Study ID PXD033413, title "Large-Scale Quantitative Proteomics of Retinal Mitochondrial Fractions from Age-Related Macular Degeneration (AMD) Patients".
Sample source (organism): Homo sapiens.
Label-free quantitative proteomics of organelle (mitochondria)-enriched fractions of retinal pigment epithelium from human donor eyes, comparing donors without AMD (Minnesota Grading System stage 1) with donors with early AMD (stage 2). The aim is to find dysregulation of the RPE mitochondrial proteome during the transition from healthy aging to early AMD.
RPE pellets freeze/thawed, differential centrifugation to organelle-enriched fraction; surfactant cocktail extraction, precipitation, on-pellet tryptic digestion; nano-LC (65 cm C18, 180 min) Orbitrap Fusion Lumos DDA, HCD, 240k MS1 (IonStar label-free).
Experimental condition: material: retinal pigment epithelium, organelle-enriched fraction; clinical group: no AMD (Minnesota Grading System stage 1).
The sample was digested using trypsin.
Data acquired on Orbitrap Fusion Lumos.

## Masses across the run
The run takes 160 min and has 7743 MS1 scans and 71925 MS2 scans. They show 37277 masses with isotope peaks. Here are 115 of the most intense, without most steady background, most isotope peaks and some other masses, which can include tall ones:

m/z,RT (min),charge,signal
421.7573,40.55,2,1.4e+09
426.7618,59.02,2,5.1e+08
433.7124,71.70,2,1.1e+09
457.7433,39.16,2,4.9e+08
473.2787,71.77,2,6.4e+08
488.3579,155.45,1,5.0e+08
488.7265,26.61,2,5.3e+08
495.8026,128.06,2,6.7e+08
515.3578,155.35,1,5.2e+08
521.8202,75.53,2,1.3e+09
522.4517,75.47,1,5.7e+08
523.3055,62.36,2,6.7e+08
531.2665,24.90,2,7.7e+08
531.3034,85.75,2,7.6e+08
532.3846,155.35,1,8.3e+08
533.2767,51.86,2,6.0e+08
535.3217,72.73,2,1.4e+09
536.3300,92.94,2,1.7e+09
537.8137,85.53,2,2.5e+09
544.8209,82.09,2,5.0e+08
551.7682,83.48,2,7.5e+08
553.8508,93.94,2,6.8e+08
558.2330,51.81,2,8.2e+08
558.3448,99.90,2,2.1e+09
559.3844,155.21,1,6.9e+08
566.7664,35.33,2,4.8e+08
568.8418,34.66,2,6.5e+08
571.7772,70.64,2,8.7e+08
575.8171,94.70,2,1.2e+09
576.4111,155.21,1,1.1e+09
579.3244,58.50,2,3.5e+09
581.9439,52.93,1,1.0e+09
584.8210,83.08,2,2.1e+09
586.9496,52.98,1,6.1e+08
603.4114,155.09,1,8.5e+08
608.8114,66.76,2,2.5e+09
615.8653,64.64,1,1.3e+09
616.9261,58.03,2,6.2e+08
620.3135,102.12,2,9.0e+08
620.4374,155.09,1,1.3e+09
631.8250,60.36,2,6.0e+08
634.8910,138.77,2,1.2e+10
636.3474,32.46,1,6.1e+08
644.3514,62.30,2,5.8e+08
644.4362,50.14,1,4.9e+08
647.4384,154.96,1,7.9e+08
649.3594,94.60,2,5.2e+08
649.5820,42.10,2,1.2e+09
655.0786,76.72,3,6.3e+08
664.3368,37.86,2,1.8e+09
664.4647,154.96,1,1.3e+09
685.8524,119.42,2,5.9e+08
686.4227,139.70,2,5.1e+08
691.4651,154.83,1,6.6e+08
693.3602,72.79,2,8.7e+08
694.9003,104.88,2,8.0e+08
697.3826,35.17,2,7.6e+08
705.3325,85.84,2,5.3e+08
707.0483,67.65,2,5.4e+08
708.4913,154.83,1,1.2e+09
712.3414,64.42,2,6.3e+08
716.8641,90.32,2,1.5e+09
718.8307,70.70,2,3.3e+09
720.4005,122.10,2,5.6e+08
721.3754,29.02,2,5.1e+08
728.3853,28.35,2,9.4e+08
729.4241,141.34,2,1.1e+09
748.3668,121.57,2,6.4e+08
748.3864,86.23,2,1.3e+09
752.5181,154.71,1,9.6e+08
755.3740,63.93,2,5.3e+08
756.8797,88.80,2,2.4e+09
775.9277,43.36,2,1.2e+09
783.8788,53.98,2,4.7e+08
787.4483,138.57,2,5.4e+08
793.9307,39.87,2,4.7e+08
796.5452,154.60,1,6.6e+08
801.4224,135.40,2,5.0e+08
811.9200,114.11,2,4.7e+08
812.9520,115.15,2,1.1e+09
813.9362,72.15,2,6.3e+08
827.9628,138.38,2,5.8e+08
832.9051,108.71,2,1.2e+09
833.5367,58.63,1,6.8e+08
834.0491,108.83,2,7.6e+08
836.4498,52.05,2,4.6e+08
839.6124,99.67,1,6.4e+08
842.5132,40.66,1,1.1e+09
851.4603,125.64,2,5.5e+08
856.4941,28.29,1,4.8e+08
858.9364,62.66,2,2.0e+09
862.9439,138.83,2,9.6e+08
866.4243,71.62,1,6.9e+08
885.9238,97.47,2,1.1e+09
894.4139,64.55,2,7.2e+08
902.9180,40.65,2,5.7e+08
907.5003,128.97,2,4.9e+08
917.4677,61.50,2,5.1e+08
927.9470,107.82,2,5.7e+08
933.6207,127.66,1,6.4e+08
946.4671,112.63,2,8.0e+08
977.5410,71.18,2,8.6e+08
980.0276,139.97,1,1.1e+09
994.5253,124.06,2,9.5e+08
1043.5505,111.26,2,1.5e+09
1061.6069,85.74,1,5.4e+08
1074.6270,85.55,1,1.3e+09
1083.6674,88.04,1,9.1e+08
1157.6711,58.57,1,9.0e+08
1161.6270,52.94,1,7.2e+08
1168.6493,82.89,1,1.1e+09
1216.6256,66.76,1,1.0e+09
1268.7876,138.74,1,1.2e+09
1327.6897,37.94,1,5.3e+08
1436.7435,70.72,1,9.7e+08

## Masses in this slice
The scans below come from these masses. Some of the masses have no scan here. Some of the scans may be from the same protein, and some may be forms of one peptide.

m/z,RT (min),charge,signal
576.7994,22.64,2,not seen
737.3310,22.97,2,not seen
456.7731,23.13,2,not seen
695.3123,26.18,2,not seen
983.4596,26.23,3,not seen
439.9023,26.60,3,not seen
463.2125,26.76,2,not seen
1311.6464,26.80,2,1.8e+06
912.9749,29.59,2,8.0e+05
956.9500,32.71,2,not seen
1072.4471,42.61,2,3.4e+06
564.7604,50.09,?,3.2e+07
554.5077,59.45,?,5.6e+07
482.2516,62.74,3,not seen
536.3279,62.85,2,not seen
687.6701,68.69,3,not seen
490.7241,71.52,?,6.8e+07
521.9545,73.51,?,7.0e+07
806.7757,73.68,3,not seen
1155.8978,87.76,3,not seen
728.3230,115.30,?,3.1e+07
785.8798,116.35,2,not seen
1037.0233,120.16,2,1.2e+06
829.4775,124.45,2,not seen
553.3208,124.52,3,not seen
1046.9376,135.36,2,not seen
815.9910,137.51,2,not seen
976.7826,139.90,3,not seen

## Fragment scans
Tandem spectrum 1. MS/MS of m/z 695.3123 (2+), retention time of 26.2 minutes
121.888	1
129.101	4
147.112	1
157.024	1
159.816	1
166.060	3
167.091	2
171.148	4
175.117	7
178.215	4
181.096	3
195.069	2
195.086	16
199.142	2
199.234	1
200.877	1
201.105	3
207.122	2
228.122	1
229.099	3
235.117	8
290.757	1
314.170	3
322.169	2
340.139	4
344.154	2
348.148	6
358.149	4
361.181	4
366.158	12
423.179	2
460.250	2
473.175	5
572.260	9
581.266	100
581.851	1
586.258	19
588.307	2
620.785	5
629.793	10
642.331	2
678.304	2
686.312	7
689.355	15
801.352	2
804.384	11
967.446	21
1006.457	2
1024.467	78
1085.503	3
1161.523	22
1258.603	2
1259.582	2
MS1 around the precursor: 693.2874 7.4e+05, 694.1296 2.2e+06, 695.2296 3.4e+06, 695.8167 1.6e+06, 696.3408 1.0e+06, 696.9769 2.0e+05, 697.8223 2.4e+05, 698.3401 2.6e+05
Peptide candidates:
#1 MPHGYDTQVGER (prob. 0.99)
Protein: Iron-sulfur clusters transporter ABCB7, mitochondrial (ABCB7, O75027)
Ion assignments: [(581.266, "y10 2+"), (1024.467, "y9"), (1161.523, "y10"), (967.446, "y8"), (195.086, "int HG"), (689.355, "y6"), (366.158, "b3"), (804.384, "y7"), (629.793, "y11 2+"), (572.260, "y10-H2O 2+"), (235.117, "int PH"), (175.117, "y1"), (686.312, "precursor-H2O 2+"), (348.148, "b3-H2O"), (473.175, "int HGYD"), (620.785, "y11-H2O 2+"), (358.149, "int HGY"), (361.181, "y3"), (201.105, "a2"), (229.099, "b2"), (1006.457, "y9-H2O"), (588.307, "y5"), (207.122, "int PH-CO"), (167.091, "int HG-CO"), (344.154, "y3-NH3"), (460.250, "y4"), (423.179, "b4")]

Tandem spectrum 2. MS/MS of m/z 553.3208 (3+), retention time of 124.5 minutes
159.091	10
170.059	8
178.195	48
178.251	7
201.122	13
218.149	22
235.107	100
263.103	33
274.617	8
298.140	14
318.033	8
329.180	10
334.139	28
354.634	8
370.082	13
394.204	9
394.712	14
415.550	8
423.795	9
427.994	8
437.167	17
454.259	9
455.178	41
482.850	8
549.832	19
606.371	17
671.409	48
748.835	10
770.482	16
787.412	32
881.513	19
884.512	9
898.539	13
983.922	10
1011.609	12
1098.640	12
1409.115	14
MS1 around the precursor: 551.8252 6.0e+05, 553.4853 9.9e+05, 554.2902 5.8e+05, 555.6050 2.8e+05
Peptide candidates:
#1 DFALLSLQVPLKDAK (prob. 0.99)
Protein: Complement C4-A (C4A, P0C0L4) (or a close relative)
Ion assignments: [(235.107, "a2"), (671.409, "y6"), (263.103, "b2"), (334.139, "b3"), (218.149, "y2"), (881.513, "y8-NH3"), (549.832, "y10 2+"), (606.371, "y11 2+"), (770.482, "y7"), (898.539, "y8"), (201.122, "y2-NH3"), (1011.609, "y9"), (1098.640, "y10"), (329.180, "int SLQ")]

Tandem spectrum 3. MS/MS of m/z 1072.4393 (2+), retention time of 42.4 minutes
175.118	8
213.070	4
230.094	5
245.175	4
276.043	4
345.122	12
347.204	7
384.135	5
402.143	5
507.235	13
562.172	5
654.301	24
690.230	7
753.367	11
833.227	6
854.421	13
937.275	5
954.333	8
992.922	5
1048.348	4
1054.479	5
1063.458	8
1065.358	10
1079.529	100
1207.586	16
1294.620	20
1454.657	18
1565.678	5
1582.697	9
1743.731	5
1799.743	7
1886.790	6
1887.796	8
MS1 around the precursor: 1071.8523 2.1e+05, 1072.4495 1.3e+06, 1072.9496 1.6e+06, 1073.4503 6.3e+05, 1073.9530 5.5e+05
Peptide candidates:
#1 C[+57.0215]PSGC[+57.0215]QC[+57.0215]SQPQTVFC[+57.0215]TAR (prob. 0.99)
Protein: Vasorin (VASN, Q6EMK4)
Ion assignments: [(1079.529, "y9"), (654.301, "y5"), (1294.620, "y11"), (1454.657, "y12"), (1207.586, "y10"), (854.421, "y7"), (507.235, "y4"), (345.122, "b3"), (753.367, "y6"), (1065.358, "b9"), (1582.697, "y13"), (1887.796, "y16 13C"), (175.118, "y1"), (1799.743, "y15"), (690.230, "b6"), (347.204, "y3"), (1886.790, "y16"), (833.227, "b7-NH3"), (562.172, "b5"), (230.094, "a2"), (384.135, "b4-H2O"), (1565.678, "y13-NH3"), (402.143, "b4")]

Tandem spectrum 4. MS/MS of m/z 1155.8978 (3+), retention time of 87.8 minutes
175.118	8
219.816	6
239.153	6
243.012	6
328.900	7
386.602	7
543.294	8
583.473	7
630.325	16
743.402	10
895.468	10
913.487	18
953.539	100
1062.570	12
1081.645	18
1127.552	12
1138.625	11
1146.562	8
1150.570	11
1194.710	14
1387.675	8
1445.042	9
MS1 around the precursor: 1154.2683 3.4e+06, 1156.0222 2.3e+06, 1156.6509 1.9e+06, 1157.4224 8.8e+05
Peptide candidates:
#1 ISENYSDKSDIENADESSSSILKPLISPAAER (prob. 0.60)
#2 something else (prob. 0.40)
Protein: Electrogenic sodium bicarbonate cotransporter 1 (SLC4A4, Q9Y6R1), if the peptide is right
Ion assignments: [(953.539, "y9"), (1081.645, "y10"), (630.325, "y6"), (1194.710, "y11"), (743.402, "y7"), (543.294, "y5"), (175.118, "y1")]

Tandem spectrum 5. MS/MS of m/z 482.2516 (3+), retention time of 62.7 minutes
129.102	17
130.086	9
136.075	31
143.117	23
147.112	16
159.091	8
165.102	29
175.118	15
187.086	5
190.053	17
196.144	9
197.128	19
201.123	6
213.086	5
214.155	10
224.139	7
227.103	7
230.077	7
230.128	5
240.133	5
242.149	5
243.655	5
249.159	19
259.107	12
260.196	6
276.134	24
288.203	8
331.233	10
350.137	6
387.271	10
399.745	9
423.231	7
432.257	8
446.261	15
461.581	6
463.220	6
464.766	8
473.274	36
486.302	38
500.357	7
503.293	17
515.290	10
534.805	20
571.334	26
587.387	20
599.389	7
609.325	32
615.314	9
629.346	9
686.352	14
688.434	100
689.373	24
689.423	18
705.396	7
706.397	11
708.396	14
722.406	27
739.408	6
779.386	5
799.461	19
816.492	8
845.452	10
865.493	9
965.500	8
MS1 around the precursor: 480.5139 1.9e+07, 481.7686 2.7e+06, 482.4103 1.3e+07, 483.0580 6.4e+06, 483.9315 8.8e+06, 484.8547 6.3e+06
Peptide candidates:
#1 NDFPDEKIPTLR (prob. 0.90)
Protein: Glycerophosphodiester phosphodiesterase 1 (GDE1, Q9NZC3)
Ion assignments: [(486.302, "y4"), (534.805, "y9 2+"), (175.118, "y1"), (288.203, "y2"), (599.389, "y5"), (230.077, "b2"), (243.655, "y4 2+")]

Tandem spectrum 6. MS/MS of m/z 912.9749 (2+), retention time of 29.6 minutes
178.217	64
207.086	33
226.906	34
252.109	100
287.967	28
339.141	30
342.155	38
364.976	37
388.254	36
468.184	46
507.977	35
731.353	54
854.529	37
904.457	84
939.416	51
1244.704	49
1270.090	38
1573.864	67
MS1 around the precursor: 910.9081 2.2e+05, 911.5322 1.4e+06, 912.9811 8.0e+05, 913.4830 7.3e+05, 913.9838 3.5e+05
Peptide candidates:
#1 HNSELETQKEQIQLK (prob. 0.90)
Protein: Unconventional myosin-Vc (MYO5C, Q9NQX4)
Ion assignments: [(252.109, "b2"), (904.457, "precursor-NH3 2+"), (939.416, "b8"), (468.184, "b4"), (388.254, "y3"), (339.141, "b3")]

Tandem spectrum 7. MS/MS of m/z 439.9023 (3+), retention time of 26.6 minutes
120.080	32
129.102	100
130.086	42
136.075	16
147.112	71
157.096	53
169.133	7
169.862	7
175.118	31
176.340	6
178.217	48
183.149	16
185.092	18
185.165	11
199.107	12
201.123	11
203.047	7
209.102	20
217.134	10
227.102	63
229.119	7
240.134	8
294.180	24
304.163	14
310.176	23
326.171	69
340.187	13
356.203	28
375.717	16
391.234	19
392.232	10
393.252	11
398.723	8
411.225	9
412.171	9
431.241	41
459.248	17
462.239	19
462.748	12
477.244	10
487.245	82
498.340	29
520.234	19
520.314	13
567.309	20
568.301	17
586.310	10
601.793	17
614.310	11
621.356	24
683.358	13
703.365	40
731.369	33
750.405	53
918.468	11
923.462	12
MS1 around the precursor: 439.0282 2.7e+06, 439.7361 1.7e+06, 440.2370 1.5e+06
Peptide candidates:
#1 SPPLHEHPLYK (prob. 0.99)
Protein: Large ribosomal subunit protein mL37 (MRPL37, Q9BZE1)
Ion assignments: [(129.102, "y1-H2O"), (147.112, "y1"), (157.096, "a2"), (130.086, "y1-NH3"), (310.176, "y2"), (567.309, "y9 2+"), (462.239, "y7 2+"), (185.092, "b2"), (136.075, "imm. Y"), (520.314, "y4"), (923.462, "y7"), (477.244, "int PLHE")]
Probably co-isolated: RQAMPFK [z=2] - y2 294.180, b3 356.203, y3 391.234, b4 487.245, b6 731.369

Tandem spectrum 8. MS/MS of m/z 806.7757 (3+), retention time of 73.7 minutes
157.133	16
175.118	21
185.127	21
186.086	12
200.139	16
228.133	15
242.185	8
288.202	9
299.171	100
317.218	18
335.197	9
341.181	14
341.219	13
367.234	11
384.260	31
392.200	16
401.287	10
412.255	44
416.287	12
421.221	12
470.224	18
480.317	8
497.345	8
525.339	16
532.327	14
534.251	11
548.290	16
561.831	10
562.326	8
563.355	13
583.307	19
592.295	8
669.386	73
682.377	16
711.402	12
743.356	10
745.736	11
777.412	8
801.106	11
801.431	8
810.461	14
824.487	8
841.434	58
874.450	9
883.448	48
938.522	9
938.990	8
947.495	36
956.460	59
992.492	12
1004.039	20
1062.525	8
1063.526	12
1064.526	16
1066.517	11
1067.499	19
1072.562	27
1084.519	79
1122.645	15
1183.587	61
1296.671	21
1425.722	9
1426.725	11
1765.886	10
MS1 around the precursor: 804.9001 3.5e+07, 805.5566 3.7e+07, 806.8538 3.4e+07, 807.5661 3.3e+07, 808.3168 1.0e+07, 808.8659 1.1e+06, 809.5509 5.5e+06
Peptide candidates:
#1 IANLLKPDKEIVQDGDHMIIR (prob. 0.99)
Protein: Retinol-binding protein 1 (RBP1, P09455)
Ion assignments: [(299.171, "b3"), (1084.519, "y9"), (669.386, "y5"), (1183.587, "y10"), (956.460, "y8"), (841.434, "y7"), (883.448, "y15 2+"), (412.255, "b4"), (947.495, "y16 2+"), (384.260, "y3-NH3"), (175.118, "y1"), (1296.671, "y11"), (185.127, "b2"), (1004.039, "y17 2+"), (583.307, "int PDKEI"), (1067.499, "y9-NH3"), (470.224, "y8-NH3 2+"), (200.139, "int NL-CO"), (525.339, "b5"), (157.133, "a2"), (682.377, "int PDKEIV"), (228.133, "int NL"), (1122.645, "b10"), (532.327, "y4"), (341.181, "int KPD"), (341.219, "int NLL"), (421.221, "y7 2+"), (186.086, "int AN"), (534.251, "y9-NH3 2+"), (801.106, "precursor-NH3 3+"), (1066.517, "y9-H2O"), (1426.725, "y12 13C"), (367.234, "b7-NH3 2+"), (401.287, "y3"), (561.831, "b10 2+"), (1765.886, "y15"), (874.450, "y15-H2O 2+"), (288.202, "y2"), (1425.722, "y12"), (335.197, "y5 2+"), (242.185, "int LK"), (777.412, "y13 2+"), (592.295, "y10 2+"), (938.990, "y16-NH3 2+"), (497.345, "a5")]

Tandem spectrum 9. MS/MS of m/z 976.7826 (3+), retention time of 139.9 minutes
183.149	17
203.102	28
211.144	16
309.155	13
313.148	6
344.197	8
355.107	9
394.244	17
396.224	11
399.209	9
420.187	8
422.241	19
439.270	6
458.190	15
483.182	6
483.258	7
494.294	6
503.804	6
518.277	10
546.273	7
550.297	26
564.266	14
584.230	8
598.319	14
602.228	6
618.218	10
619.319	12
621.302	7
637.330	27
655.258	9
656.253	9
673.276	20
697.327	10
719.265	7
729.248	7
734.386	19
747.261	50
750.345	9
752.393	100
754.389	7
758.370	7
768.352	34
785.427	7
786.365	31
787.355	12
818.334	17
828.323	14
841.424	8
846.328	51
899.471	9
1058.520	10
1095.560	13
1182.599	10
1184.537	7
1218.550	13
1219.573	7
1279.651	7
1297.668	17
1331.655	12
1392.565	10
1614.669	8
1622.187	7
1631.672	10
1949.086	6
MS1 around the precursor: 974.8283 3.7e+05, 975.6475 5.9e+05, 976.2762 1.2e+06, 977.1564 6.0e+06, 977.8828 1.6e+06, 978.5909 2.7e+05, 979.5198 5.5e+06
Peptide candidates:
#1 ATEGGGEALPSGSEC[+57.0215]EVPLMGFPGPGLQSP (prob. 0.60)
#2 something else (prob. 0.40)
Protein: Vasorin (VASN, Q6EMK4), if the peptide is right
Ion assignments: [(752.393, "y8"), (768.352, "b9-H2O"), (786.365, "b9"), (203.102, "y2"), (637.330, "y7-H2O"), (550.297, "int PGPGLQ"), (673.276, "b8"), (422.241, "int PGPGL"), (734.386, "y8-H2O"), (1297.668, "y13"), (458.190, "int PSGSE"), (598.319, "y6"), (309.155, "int PGPG"), (396.224, "int PGLQ"), (618.218, "int PSGSEC[+57.0215]"), (1631.672, "b17"), (1182.599, "y12-H2O"), (899.471, "y9"), (655.258, "b8-H2O"), (584.230, "b7-H2O"), (546.273, "int PLMGF"), (758.370, "a9"), (483.258, "y5-H2O"), (1279.651, "y13-H2O"), (313.148, "y3-H2O")]

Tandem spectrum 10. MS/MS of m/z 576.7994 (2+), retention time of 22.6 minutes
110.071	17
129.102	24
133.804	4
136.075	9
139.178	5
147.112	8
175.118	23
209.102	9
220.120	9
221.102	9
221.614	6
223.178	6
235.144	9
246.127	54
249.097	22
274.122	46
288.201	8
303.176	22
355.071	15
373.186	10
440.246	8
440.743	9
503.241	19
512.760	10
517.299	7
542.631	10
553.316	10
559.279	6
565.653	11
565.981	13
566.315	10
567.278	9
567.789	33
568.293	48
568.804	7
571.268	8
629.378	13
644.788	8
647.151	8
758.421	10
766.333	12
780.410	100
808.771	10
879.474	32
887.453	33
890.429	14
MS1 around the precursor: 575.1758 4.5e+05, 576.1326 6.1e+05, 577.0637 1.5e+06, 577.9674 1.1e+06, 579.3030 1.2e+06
Peptide candidates:
#1 C[+57.0215]IVPNHEKR (prob. 0.85)
#2 something else (prob. 0.15)
Protein: Myosin-14 (MYH14, Q7Z406)
Ion assignments: [(780.410, "y6"), (246.127, "a2"), (568.293, "precursor-NH3 2+"), (274.122, "b2"), (567.789, "precursor-H2O 2+"), (879.474, "y7"), (175.118, "y1"), (110.071, "imm. H"), (373.186, "b3"), (440.246, "y7 2+")]

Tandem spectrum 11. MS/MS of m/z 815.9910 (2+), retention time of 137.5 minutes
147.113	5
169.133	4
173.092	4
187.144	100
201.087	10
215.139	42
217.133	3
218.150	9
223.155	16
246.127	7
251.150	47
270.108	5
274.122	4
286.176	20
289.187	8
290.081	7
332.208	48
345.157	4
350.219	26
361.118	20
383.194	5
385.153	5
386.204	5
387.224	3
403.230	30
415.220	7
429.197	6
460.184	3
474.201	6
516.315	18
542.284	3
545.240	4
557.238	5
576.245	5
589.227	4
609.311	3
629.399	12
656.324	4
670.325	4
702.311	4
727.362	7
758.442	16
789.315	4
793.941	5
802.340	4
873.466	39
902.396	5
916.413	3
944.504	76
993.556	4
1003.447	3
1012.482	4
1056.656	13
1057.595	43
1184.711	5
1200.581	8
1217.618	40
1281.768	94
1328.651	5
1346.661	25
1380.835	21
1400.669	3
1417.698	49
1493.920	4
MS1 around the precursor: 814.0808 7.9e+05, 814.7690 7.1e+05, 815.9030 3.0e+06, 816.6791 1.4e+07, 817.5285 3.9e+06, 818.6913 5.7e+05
Peptide candidates:
#1 HLVPGAPFLLQALVR (prob. 0.90)
Protein: Complement C4-A (C4A, P0C0L4) (or a close relative)
Ion assignments: [(1281.768, "y12"), (332.208, "b3-H2O"), (251.150, "b2"), (350.219, "b3"), (1380.835, "y13"), (223.155, "a2"), (1056.656, "y9"), (1184.711, "y11"), (1493.920, "y14")]
Probably co-isolated: TIAEC[+57.0215]LADELINAAK [z=2] - y1 147.113, b2 215.139, y2 218.150, b3 286.176, y3 289.187, y4 403.230, b4 415.220, y5 516.315, y6 629.399, y7 758.442, y8 873.466, y9 944.504, b9 1003.447, y10 1057.595, y11 1217.618, y12 1346.661, y13 1417.698

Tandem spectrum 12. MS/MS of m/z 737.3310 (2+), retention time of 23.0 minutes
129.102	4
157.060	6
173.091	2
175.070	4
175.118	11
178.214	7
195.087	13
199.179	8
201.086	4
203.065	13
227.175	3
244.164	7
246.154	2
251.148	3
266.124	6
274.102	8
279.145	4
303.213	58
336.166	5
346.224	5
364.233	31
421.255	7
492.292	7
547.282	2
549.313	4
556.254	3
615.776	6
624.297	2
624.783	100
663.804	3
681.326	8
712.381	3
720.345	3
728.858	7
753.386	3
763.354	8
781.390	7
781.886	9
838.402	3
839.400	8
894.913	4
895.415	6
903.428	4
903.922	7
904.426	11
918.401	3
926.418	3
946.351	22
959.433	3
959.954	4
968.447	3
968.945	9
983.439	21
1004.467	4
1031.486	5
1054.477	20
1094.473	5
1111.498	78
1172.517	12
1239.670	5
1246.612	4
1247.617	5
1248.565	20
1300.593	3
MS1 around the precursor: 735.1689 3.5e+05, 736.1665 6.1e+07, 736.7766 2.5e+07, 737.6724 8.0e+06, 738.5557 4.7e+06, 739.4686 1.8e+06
Peptide candidates: not identified

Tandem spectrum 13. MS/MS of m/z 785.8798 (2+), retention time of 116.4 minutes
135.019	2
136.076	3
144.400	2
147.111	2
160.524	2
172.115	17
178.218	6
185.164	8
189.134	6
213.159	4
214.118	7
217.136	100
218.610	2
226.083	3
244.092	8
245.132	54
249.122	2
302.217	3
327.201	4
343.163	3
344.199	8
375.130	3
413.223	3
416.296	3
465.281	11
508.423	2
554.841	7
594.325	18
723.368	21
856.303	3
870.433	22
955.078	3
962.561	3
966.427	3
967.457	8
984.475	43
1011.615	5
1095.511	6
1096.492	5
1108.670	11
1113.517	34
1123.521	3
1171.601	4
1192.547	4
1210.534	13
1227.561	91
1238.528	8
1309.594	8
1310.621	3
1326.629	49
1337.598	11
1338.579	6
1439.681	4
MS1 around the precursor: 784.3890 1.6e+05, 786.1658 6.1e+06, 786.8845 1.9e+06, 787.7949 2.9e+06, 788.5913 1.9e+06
Peptide candidates:
#1 MLVNENFEEYLR[+14.0157] (prob. 0.90)
Protein: Retinol-binding protein 1 (RBP1, P09455)
Ion assignments: [(217.136, "a2"), (1227.561, "y9"), (245.132, "b2"), (1326.629, "y10"), (984.475, "y7"), (1113.517, "y8"), (870.433, "y6"), (723.368, "y5"), (594.325, "y4"), (1210.534, "y9-NH3"), (465.281, "y3"), (244.092, "int NE"), (1309.594, "y10-NH3"), (344.199, "b3"), (185.164, "int LV-CO"), (967.457, "y7-NH3"), (214.118, "int VN"), (189.134, "y1"), (1095.511, "y8-H2O"), (1096.492, "y8-NH3"), (327.201, "int LVN"), (213.159, "int LV"), (343.163, "int VNE"), (136.076, "imm. Y"), (302.217, "y2"), (226.083, "int NE-H2O")]

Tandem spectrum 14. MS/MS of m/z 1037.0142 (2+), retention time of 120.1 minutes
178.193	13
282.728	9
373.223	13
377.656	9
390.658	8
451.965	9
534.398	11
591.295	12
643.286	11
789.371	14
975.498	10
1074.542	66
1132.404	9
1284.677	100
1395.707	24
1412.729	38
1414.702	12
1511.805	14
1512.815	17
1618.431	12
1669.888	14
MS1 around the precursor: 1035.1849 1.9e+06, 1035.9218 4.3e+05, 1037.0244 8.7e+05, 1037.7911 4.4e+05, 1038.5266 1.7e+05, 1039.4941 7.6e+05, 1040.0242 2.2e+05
Peptide candidates:
#1 GSQMGTVQPIPC[+57.0215]LLSMPTR (prob. 0.90)
Protein: Constitutive coactivator of PPAR-gamma-like protein 1 (FAM120A, Q9NZB2)
Ion assignments: [(1284.677, "y11"), (1074.542, "y9"), (1412.729, "y12"), (1395.707, "y12-NH3"), (1512.815, "y13 13C"), (789.371, "b8"), (1511.805, "y13"), (1669.888, "y15"), (373.223, "y3"), (591.295, "y5"), (643.286, "b7-H2O")]

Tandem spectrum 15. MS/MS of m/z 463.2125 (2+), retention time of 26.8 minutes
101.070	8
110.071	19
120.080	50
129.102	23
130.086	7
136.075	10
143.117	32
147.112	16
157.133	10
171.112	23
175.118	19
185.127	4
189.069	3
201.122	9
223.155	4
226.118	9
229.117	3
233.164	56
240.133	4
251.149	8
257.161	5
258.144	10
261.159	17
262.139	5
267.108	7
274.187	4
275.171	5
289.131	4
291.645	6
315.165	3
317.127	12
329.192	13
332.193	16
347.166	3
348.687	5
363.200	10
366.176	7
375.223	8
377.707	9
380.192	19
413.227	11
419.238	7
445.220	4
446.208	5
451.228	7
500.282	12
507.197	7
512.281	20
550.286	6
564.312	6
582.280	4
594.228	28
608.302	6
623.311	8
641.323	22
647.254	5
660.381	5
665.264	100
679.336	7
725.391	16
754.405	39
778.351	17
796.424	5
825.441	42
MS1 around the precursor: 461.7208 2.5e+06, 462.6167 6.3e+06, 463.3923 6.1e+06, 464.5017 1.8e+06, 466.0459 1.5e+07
Peptide candidates:
#1 FLASC[+57.0215]GDR (prob. 0.99)
Protein: Transducin beta-like protein 2 (TBL2, Q9Y4P3)
Ion assignments: [(665.264, "y6"), (233.164, "a2"), (120.080, "imm. F"), (594.228, "y5"), (175.118, "y1"), (261.159, "b2"), (778.351, "y7"), (332.193, "b3"), (507.197, "y4"), (647.254, "y6-H2O"), (347.166, "y3")]
Probably co-isolated: VAIEHLDK [z=2] - y1 147.112, b2 171.112, y2 262.139, y3 375.223, y4 512.281, y5 641.323, y6 754.405, y7 825.441

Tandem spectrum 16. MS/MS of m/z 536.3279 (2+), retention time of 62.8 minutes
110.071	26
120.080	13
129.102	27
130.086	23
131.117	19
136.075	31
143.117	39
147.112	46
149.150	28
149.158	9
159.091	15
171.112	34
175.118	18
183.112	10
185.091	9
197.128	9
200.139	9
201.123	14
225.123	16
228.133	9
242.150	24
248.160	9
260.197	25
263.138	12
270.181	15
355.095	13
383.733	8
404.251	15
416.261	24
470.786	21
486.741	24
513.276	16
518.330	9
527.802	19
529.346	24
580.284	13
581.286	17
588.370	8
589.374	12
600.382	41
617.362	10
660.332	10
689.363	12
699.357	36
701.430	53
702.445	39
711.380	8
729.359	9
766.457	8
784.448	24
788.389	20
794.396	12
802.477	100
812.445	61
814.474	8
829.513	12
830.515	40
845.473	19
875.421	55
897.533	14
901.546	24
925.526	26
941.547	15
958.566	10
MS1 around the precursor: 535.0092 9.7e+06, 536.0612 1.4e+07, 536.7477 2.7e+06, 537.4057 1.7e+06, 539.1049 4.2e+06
Peptide candidates:
#1 GLVTTAIIQR (prob. 0.99)
Protein: Translation initiation factor IF-2, mitochondrial (MTIF2, P46199)
Ion assignments: [(802.477, "y7"), (701.430, "y6"), (600.382, "y5"), (143.117, "a2"), (171.112, "b2"), (416.261, "y3"), (529.346, "y4"), (901.546, "y8"), (175.118, "y1"), (270.181, "b3"), (897.533, "b9")]

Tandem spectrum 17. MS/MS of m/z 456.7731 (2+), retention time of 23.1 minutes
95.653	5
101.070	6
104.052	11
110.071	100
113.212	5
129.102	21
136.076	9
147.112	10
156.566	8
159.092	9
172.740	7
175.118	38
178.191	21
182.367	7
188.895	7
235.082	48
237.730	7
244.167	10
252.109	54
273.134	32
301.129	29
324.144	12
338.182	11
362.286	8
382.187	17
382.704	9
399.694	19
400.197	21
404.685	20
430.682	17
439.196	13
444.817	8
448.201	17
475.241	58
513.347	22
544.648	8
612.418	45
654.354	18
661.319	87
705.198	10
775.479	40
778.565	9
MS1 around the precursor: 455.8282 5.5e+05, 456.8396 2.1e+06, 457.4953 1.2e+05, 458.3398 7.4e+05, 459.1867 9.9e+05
Peptide candidates:
#1 HYVPIKR (prob. 0.95)
Protein: Protein O-glucosyltransferase 3 (POGLUT3, Q7Z4H8)
Ion assignments: [(110.071, "imm. H"), (612.418, "y5"), (775.479, "y6"), (175.118, "y1"), (273.134, "a2"), (301.129, "b2"), (513.347, "y4"), (400.197, "b3"), (382.187, "b3-H2O"), (136.076, "imm. Y")]

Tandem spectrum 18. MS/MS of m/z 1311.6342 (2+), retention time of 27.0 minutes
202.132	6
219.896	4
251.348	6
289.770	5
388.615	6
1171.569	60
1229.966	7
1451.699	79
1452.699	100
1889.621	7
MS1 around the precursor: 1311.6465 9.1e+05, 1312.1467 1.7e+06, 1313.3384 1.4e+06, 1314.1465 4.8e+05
Peptide candidates: unidentified

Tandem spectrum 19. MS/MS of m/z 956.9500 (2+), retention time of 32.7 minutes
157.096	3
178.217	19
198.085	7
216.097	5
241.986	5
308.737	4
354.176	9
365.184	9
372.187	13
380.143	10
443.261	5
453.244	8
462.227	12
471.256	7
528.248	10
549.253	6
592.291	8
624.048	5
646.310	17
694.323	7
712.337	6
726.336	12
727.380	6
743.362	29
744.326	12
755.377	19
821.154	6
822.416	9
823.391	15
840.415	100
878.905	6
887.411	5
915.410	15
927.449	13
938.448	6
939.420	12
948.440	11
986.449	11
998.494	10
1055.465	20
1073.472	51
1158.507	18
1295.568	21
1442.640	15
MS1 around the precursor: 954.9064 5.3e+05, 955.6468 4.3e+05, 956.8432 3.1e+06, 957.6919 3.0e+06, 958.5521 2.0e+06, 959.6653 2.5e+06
Peptide candidates:
#1 GVNTVFHC[+57.0215]ASPPPSSNNK (prob. 0.99)
Protein: Sterol-4-alpha-carboxylate 3-dehydrogenase, decarboxylating (NSDHL, Q15738)
Ion assignments: [(840.415, "y8"), (1073.472, "b10"), (743.362, "y7"), (1295.568, "y12"), (1055.465, "b10-H2O"), (755.377, "b7"), (1158.507, "y11"), (646.310, "y6"), (823.391, "y8-NH3"), (1442.640, "y13"), (915.410, "b8"), (372.187, "b4"), (927.449, "y9"), (462.227, "y4"), (726.336, "b14 2+"), (948.440, "precursor-NH3 2+"), (986.449, "b9"), (998.494, "y10"), (354.176, "b4-H2O"), (822.416, "y8-H2O"), (453.244, "b5-H2O"), (198.085, "int NT-H2O"), (471.256, "b5"), (878.905, "y16 2+"), (549.253, "y5"), (727.380, "a7"), (887.411, "a8"), (443.261, "a5"), (216.097, "int NT"), (157.096, "b2")]

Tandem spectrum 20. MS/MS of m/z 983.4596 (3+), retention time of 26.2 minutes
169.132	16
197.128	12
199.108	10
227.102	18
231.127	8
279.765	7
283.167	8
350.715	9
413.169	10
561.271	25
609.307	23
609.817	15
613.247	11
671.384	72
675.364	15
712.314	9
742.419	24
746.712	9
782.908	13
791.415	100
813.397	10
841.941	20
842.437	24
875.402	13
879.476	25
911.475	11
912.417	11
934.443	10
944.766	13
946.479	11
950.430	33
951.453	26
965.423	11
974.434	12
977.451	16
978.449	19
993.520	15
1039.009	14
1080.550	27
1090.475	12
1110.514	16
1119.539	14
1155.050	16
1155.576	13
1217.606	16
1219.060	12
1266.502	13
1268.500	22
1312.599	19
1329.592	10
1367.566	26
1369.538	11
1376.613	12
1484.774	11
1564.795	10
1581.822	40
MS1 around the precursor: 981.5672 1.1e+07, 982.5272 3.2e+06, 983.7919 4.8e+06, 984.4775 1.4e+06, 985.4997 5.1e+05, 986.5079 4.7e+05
Peptide candidates:
#1 VPEGEEAC[+57.0215]GEAHTPPAVHSNHAPVTQAR (prob. 0.90)
Protein: Vasorin (VASN, Q6EMK4)
Ion assignments: [(791.415, "y15 2+"), (671.384, "y6"), (1581.822, "y15"), (950.430, "y27 3+"), (1080.550, "y10"), (1367.566, "b13"), (879.476, "y8"), (742.419, "y7"), (842.437, "y16 2+ 13C"), (609.307, "y11 2+"), (841.941, "y16 2+"), (227.102, "int PE"), (1110.514, "y21-NH3 2+"), (1217.606, "y11"), (169.132, "a2"), (977.451, "precursor-H2O 3+"), (993.520, "y9"), (1039.009, "y20 2+"), (1266.502, "b12"), (782.908, "y15-NH3 2+"), (1376.613, "y26 2+"), (197.128, "b2"), (1219.060, "y23 2+"), (613.247, "int PEGEEA"), (1484.774, "y14"), (413.169, "int PEGE"), (199.108, "int TP"), (1564.795, "y15-NH3"), (712.314, "b7")]

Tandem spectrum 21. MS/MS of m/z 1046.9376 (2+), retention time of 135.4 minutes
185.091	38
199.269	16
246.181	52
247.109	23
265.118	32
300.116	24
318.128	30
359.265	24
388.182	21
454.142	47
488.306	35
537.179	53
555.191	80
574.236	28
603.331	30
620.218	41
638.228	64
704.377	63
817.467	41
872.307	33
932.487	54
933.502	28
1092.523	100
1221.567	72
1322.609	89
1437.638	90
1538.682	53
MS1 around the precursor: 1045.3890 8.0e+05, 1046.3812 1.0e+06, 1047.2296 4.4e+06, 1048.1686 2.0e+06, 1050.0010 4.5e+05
Peptide candidates:
#1 C[+39.9949]FYTTDTEC[+57.0215]DLTDEIVK (prob. 0.70)
#2 something else (prob. 0.30)
Protein: Tissue factor (F3, P13726), if the peptide is right
Ion assignments: [(1092.523, "y9"), (1437.638, "y12"), (1322.609, "y11"), (555.191, "b4"), (1221.567, "y10"), (638.228, "b5-H2O"), (704.377, "y6"), (932.487, "y8"), (537.179, "b4-H2O"), (1538.682, "y13"), (246.181, "y2"), (454.142, "b3"), (817.467, "y7"), (488.306, "y4"), (872.307, "b7"), (265.118, "int YT"), (318.128, "int TTD"), (603.331, "y5"), (300.116, "int TTD-H2O"), (359.265, "y3"), (247.109, "int YT-H2O")]

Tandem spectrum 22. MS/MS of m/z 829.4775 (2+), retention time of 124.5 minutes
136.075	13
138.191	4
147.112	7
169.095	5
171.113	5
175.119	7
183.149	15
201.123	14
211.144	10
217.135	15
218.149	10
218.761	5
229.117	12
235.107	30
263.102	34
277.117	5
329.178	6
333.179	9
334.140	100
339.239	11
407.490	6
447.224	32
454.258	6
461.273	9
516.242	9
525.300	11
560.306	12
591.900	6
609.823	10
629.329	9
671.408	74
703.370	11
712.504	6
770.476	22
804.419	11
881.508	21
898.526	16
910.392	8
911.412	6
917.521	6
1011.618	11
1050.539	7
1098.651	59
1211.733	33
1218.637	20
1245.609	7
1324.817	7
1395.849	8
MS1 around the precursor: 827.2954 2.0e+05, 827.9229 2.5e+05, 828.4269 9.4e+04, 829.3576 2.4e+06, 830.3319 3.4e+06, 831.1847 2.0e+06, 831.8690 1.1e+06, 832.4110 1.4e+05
The same neutral mass as scan 2, at another charge and at about the same time. Shared peaks include scan 2's b2, b3, y2, y6, y7, y8, y9 and y10.
Peptide candidates:
#1 DFALLSLQVPLKDAK (prob. 0.99)
Protein: Complement C4-A (C4A, P0C0L4) (or a close relative)
Ion assignments: [(334.140, "b3"), (671.408, "y6"), (1098.651, "y10"), (263.102, "b2"), (1211.733, "y11"), (447.224, "b4"), (235.107, "a2"), (770.476, "y7"), (881.508, "y8-NH3"), (898.526, "y8"), (183.149, "int PL-CO"), (201.123, "y2-NH3"), (560.306, "b5"), (1011.618, "y9"), (339.239, "int PLK"), (525.300, "int PLKDA"), (211.144, "int PL"), (218.149, "y2"), (461.273, "y4"), (629.329, "b6-H2O"), (333.179, "y3"), (1395.849, "y13"), (1324.817, "y12"), (147.112, "y1")]

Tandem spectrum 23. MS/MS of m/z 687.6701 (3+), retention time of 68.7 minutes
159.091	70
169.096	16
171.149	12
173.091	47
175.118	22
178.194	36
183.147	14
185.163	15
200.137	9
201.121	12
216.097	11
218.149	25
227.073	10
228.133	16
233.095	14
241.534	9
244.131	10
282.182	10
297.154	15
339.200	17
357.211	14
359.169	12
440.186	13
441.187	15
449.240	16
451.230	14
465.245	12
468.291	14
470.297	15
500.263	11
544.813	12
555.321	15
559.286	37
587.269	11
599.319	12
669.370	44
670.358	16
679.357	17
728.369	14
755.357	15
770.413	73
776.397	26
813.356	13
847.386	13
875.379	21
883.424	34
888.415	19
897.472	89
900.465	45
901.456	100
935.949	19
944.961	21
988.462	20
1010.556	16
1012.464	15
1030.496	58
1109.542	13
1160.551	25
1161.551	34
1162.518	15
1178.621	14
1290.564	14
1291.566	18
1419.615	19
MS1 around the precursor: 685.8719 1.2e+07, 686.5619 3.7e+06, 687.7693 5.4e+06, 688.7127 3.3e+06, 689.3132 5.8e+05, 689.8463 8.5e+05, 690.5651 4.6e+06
Peptide candidates:
#1 TALDKIEEMEMTNSHLAK (prob. 0.99)
Protein: Leucine-rich repeat flightless-interacting protein 2 (LRRFIP2, Q9Y608)
Ion assignments: [(901.456, "y8"), (770.413, "y7"), (1030.496, "y9"), (173.091, "b2"), (900.465, "b8"), (669.370, "y6"), (883.424, "b8-NH3"), (1161.551, "y10"), (1160.551, "b10"), (218.149, "y2"), (944.961, "y16 2+"), (888.415, "y15 2+"), (935.949, "y16-H2O 2+"), (1419.615, "y12"), (1291.566, "b11"), (470.297, "int LDKI"), (555.321, "y5"), (233.095, "int MT"), (451.230, "y8 2+"), (468.291, "y4"), (1290.564, "y11"), (357.211, "int LDK"), (440.186, "int TNSH"), (201.121, "y2-NH3"), (216.097, "int TN"), (200.137, "y2-H2O")]

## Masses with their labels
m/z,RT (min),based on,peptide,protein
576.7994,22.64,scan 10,C[+57.0215]IVPNHEKR,MYH14
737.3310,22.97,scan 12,unlabelled,-
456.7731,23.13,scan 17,HYVPIKR,POGLUT3
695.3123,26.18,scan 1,MPHGYDTQVGER,ABCB7
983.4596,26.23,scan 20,VPEGEEAC[+57.0215]GEAHTPPAVHSNHAPVTQAR,VASN
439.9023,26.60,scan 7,SPPLHEHPLYK,MRPL37
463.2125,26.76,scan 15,FLASC[+57.0215]GDR,TBL2
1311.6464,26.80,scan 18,unlabelled,-
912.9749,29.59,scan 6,HNSELETQKEQIQLK,MYO5C
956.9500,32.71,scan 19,GVNTVFHC[+57.0215]ASPPPSSNNK,NSDHL
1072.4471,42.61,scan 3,C[+57.0215]PSGC[+57.0215]QC[+57.0215]SQPQTVFC[+57.0215]TAR,VASN
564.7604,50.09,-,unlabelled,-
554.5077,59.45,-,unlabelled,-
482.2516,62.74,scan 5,NDFPDEKIPTLR,GDE1
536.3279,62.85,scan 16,GLVTTAIIQR,MTIF2
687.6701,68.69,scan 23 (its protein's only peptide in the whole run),TALDKIEEMEMTNSHLAK,LRRFIP2 (rests on one peptide)
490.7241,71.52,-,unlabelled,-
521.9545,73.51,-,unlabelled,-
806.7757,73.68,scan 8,IANLLKPDKEIVQDGDHMIIR,RBP1
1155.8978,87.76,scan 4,ISENYSDKSDIENADESSSSILKPLISPAAER (uncertain),"SLC4A4, if the peptide is right"
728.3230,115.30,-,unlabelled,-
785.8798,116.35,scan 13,MLVNENFEEYLR[+14.0157],RBP1
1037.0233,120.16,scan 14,GSQMGTVQPIPC[+57.0215]LLSMPTR,FAM120A
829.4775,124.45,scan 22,DFALLSLQVPLKDAK,C4A (or a close relative)
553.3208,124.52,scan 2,DFALLSLQVPLKDAK,C4A (or a close relative)
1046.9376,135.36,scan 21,C[+39.9949]FYTTDTEC[+57.0215]DLTDEIVK (uncertain),"F3, if the peptide is right"
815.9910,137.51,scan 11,HLVPGAPFLLQALVR,C4A (or a close relative)
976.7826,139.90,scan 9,ATEGGGEALPSGSEC[+57.0215]EVPLMGFPGPGLQSP (uncertain),"VASN, if the peptide is right"

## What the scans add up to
- Scans 2, 11 and 22: 2 peptides of Complement C4-A (C4A, P0C0L4). These scans cover residues 81-95 and 377-391 of its 1744 residues. Each could also come from a close relative.
- Scans 3 and 20: 2 peptides of Vasorin (VASN, Q6EMK4). These scans cover residues 24-41 and 543-570 of its 673 residues. Scan 9 may belong here too.
- Scans 8 and 13: 2 peptides of Retinol-binding protein 1 (RBP1, P09455). These scans cover residues 11-22 and 33-53 of its 135 residues.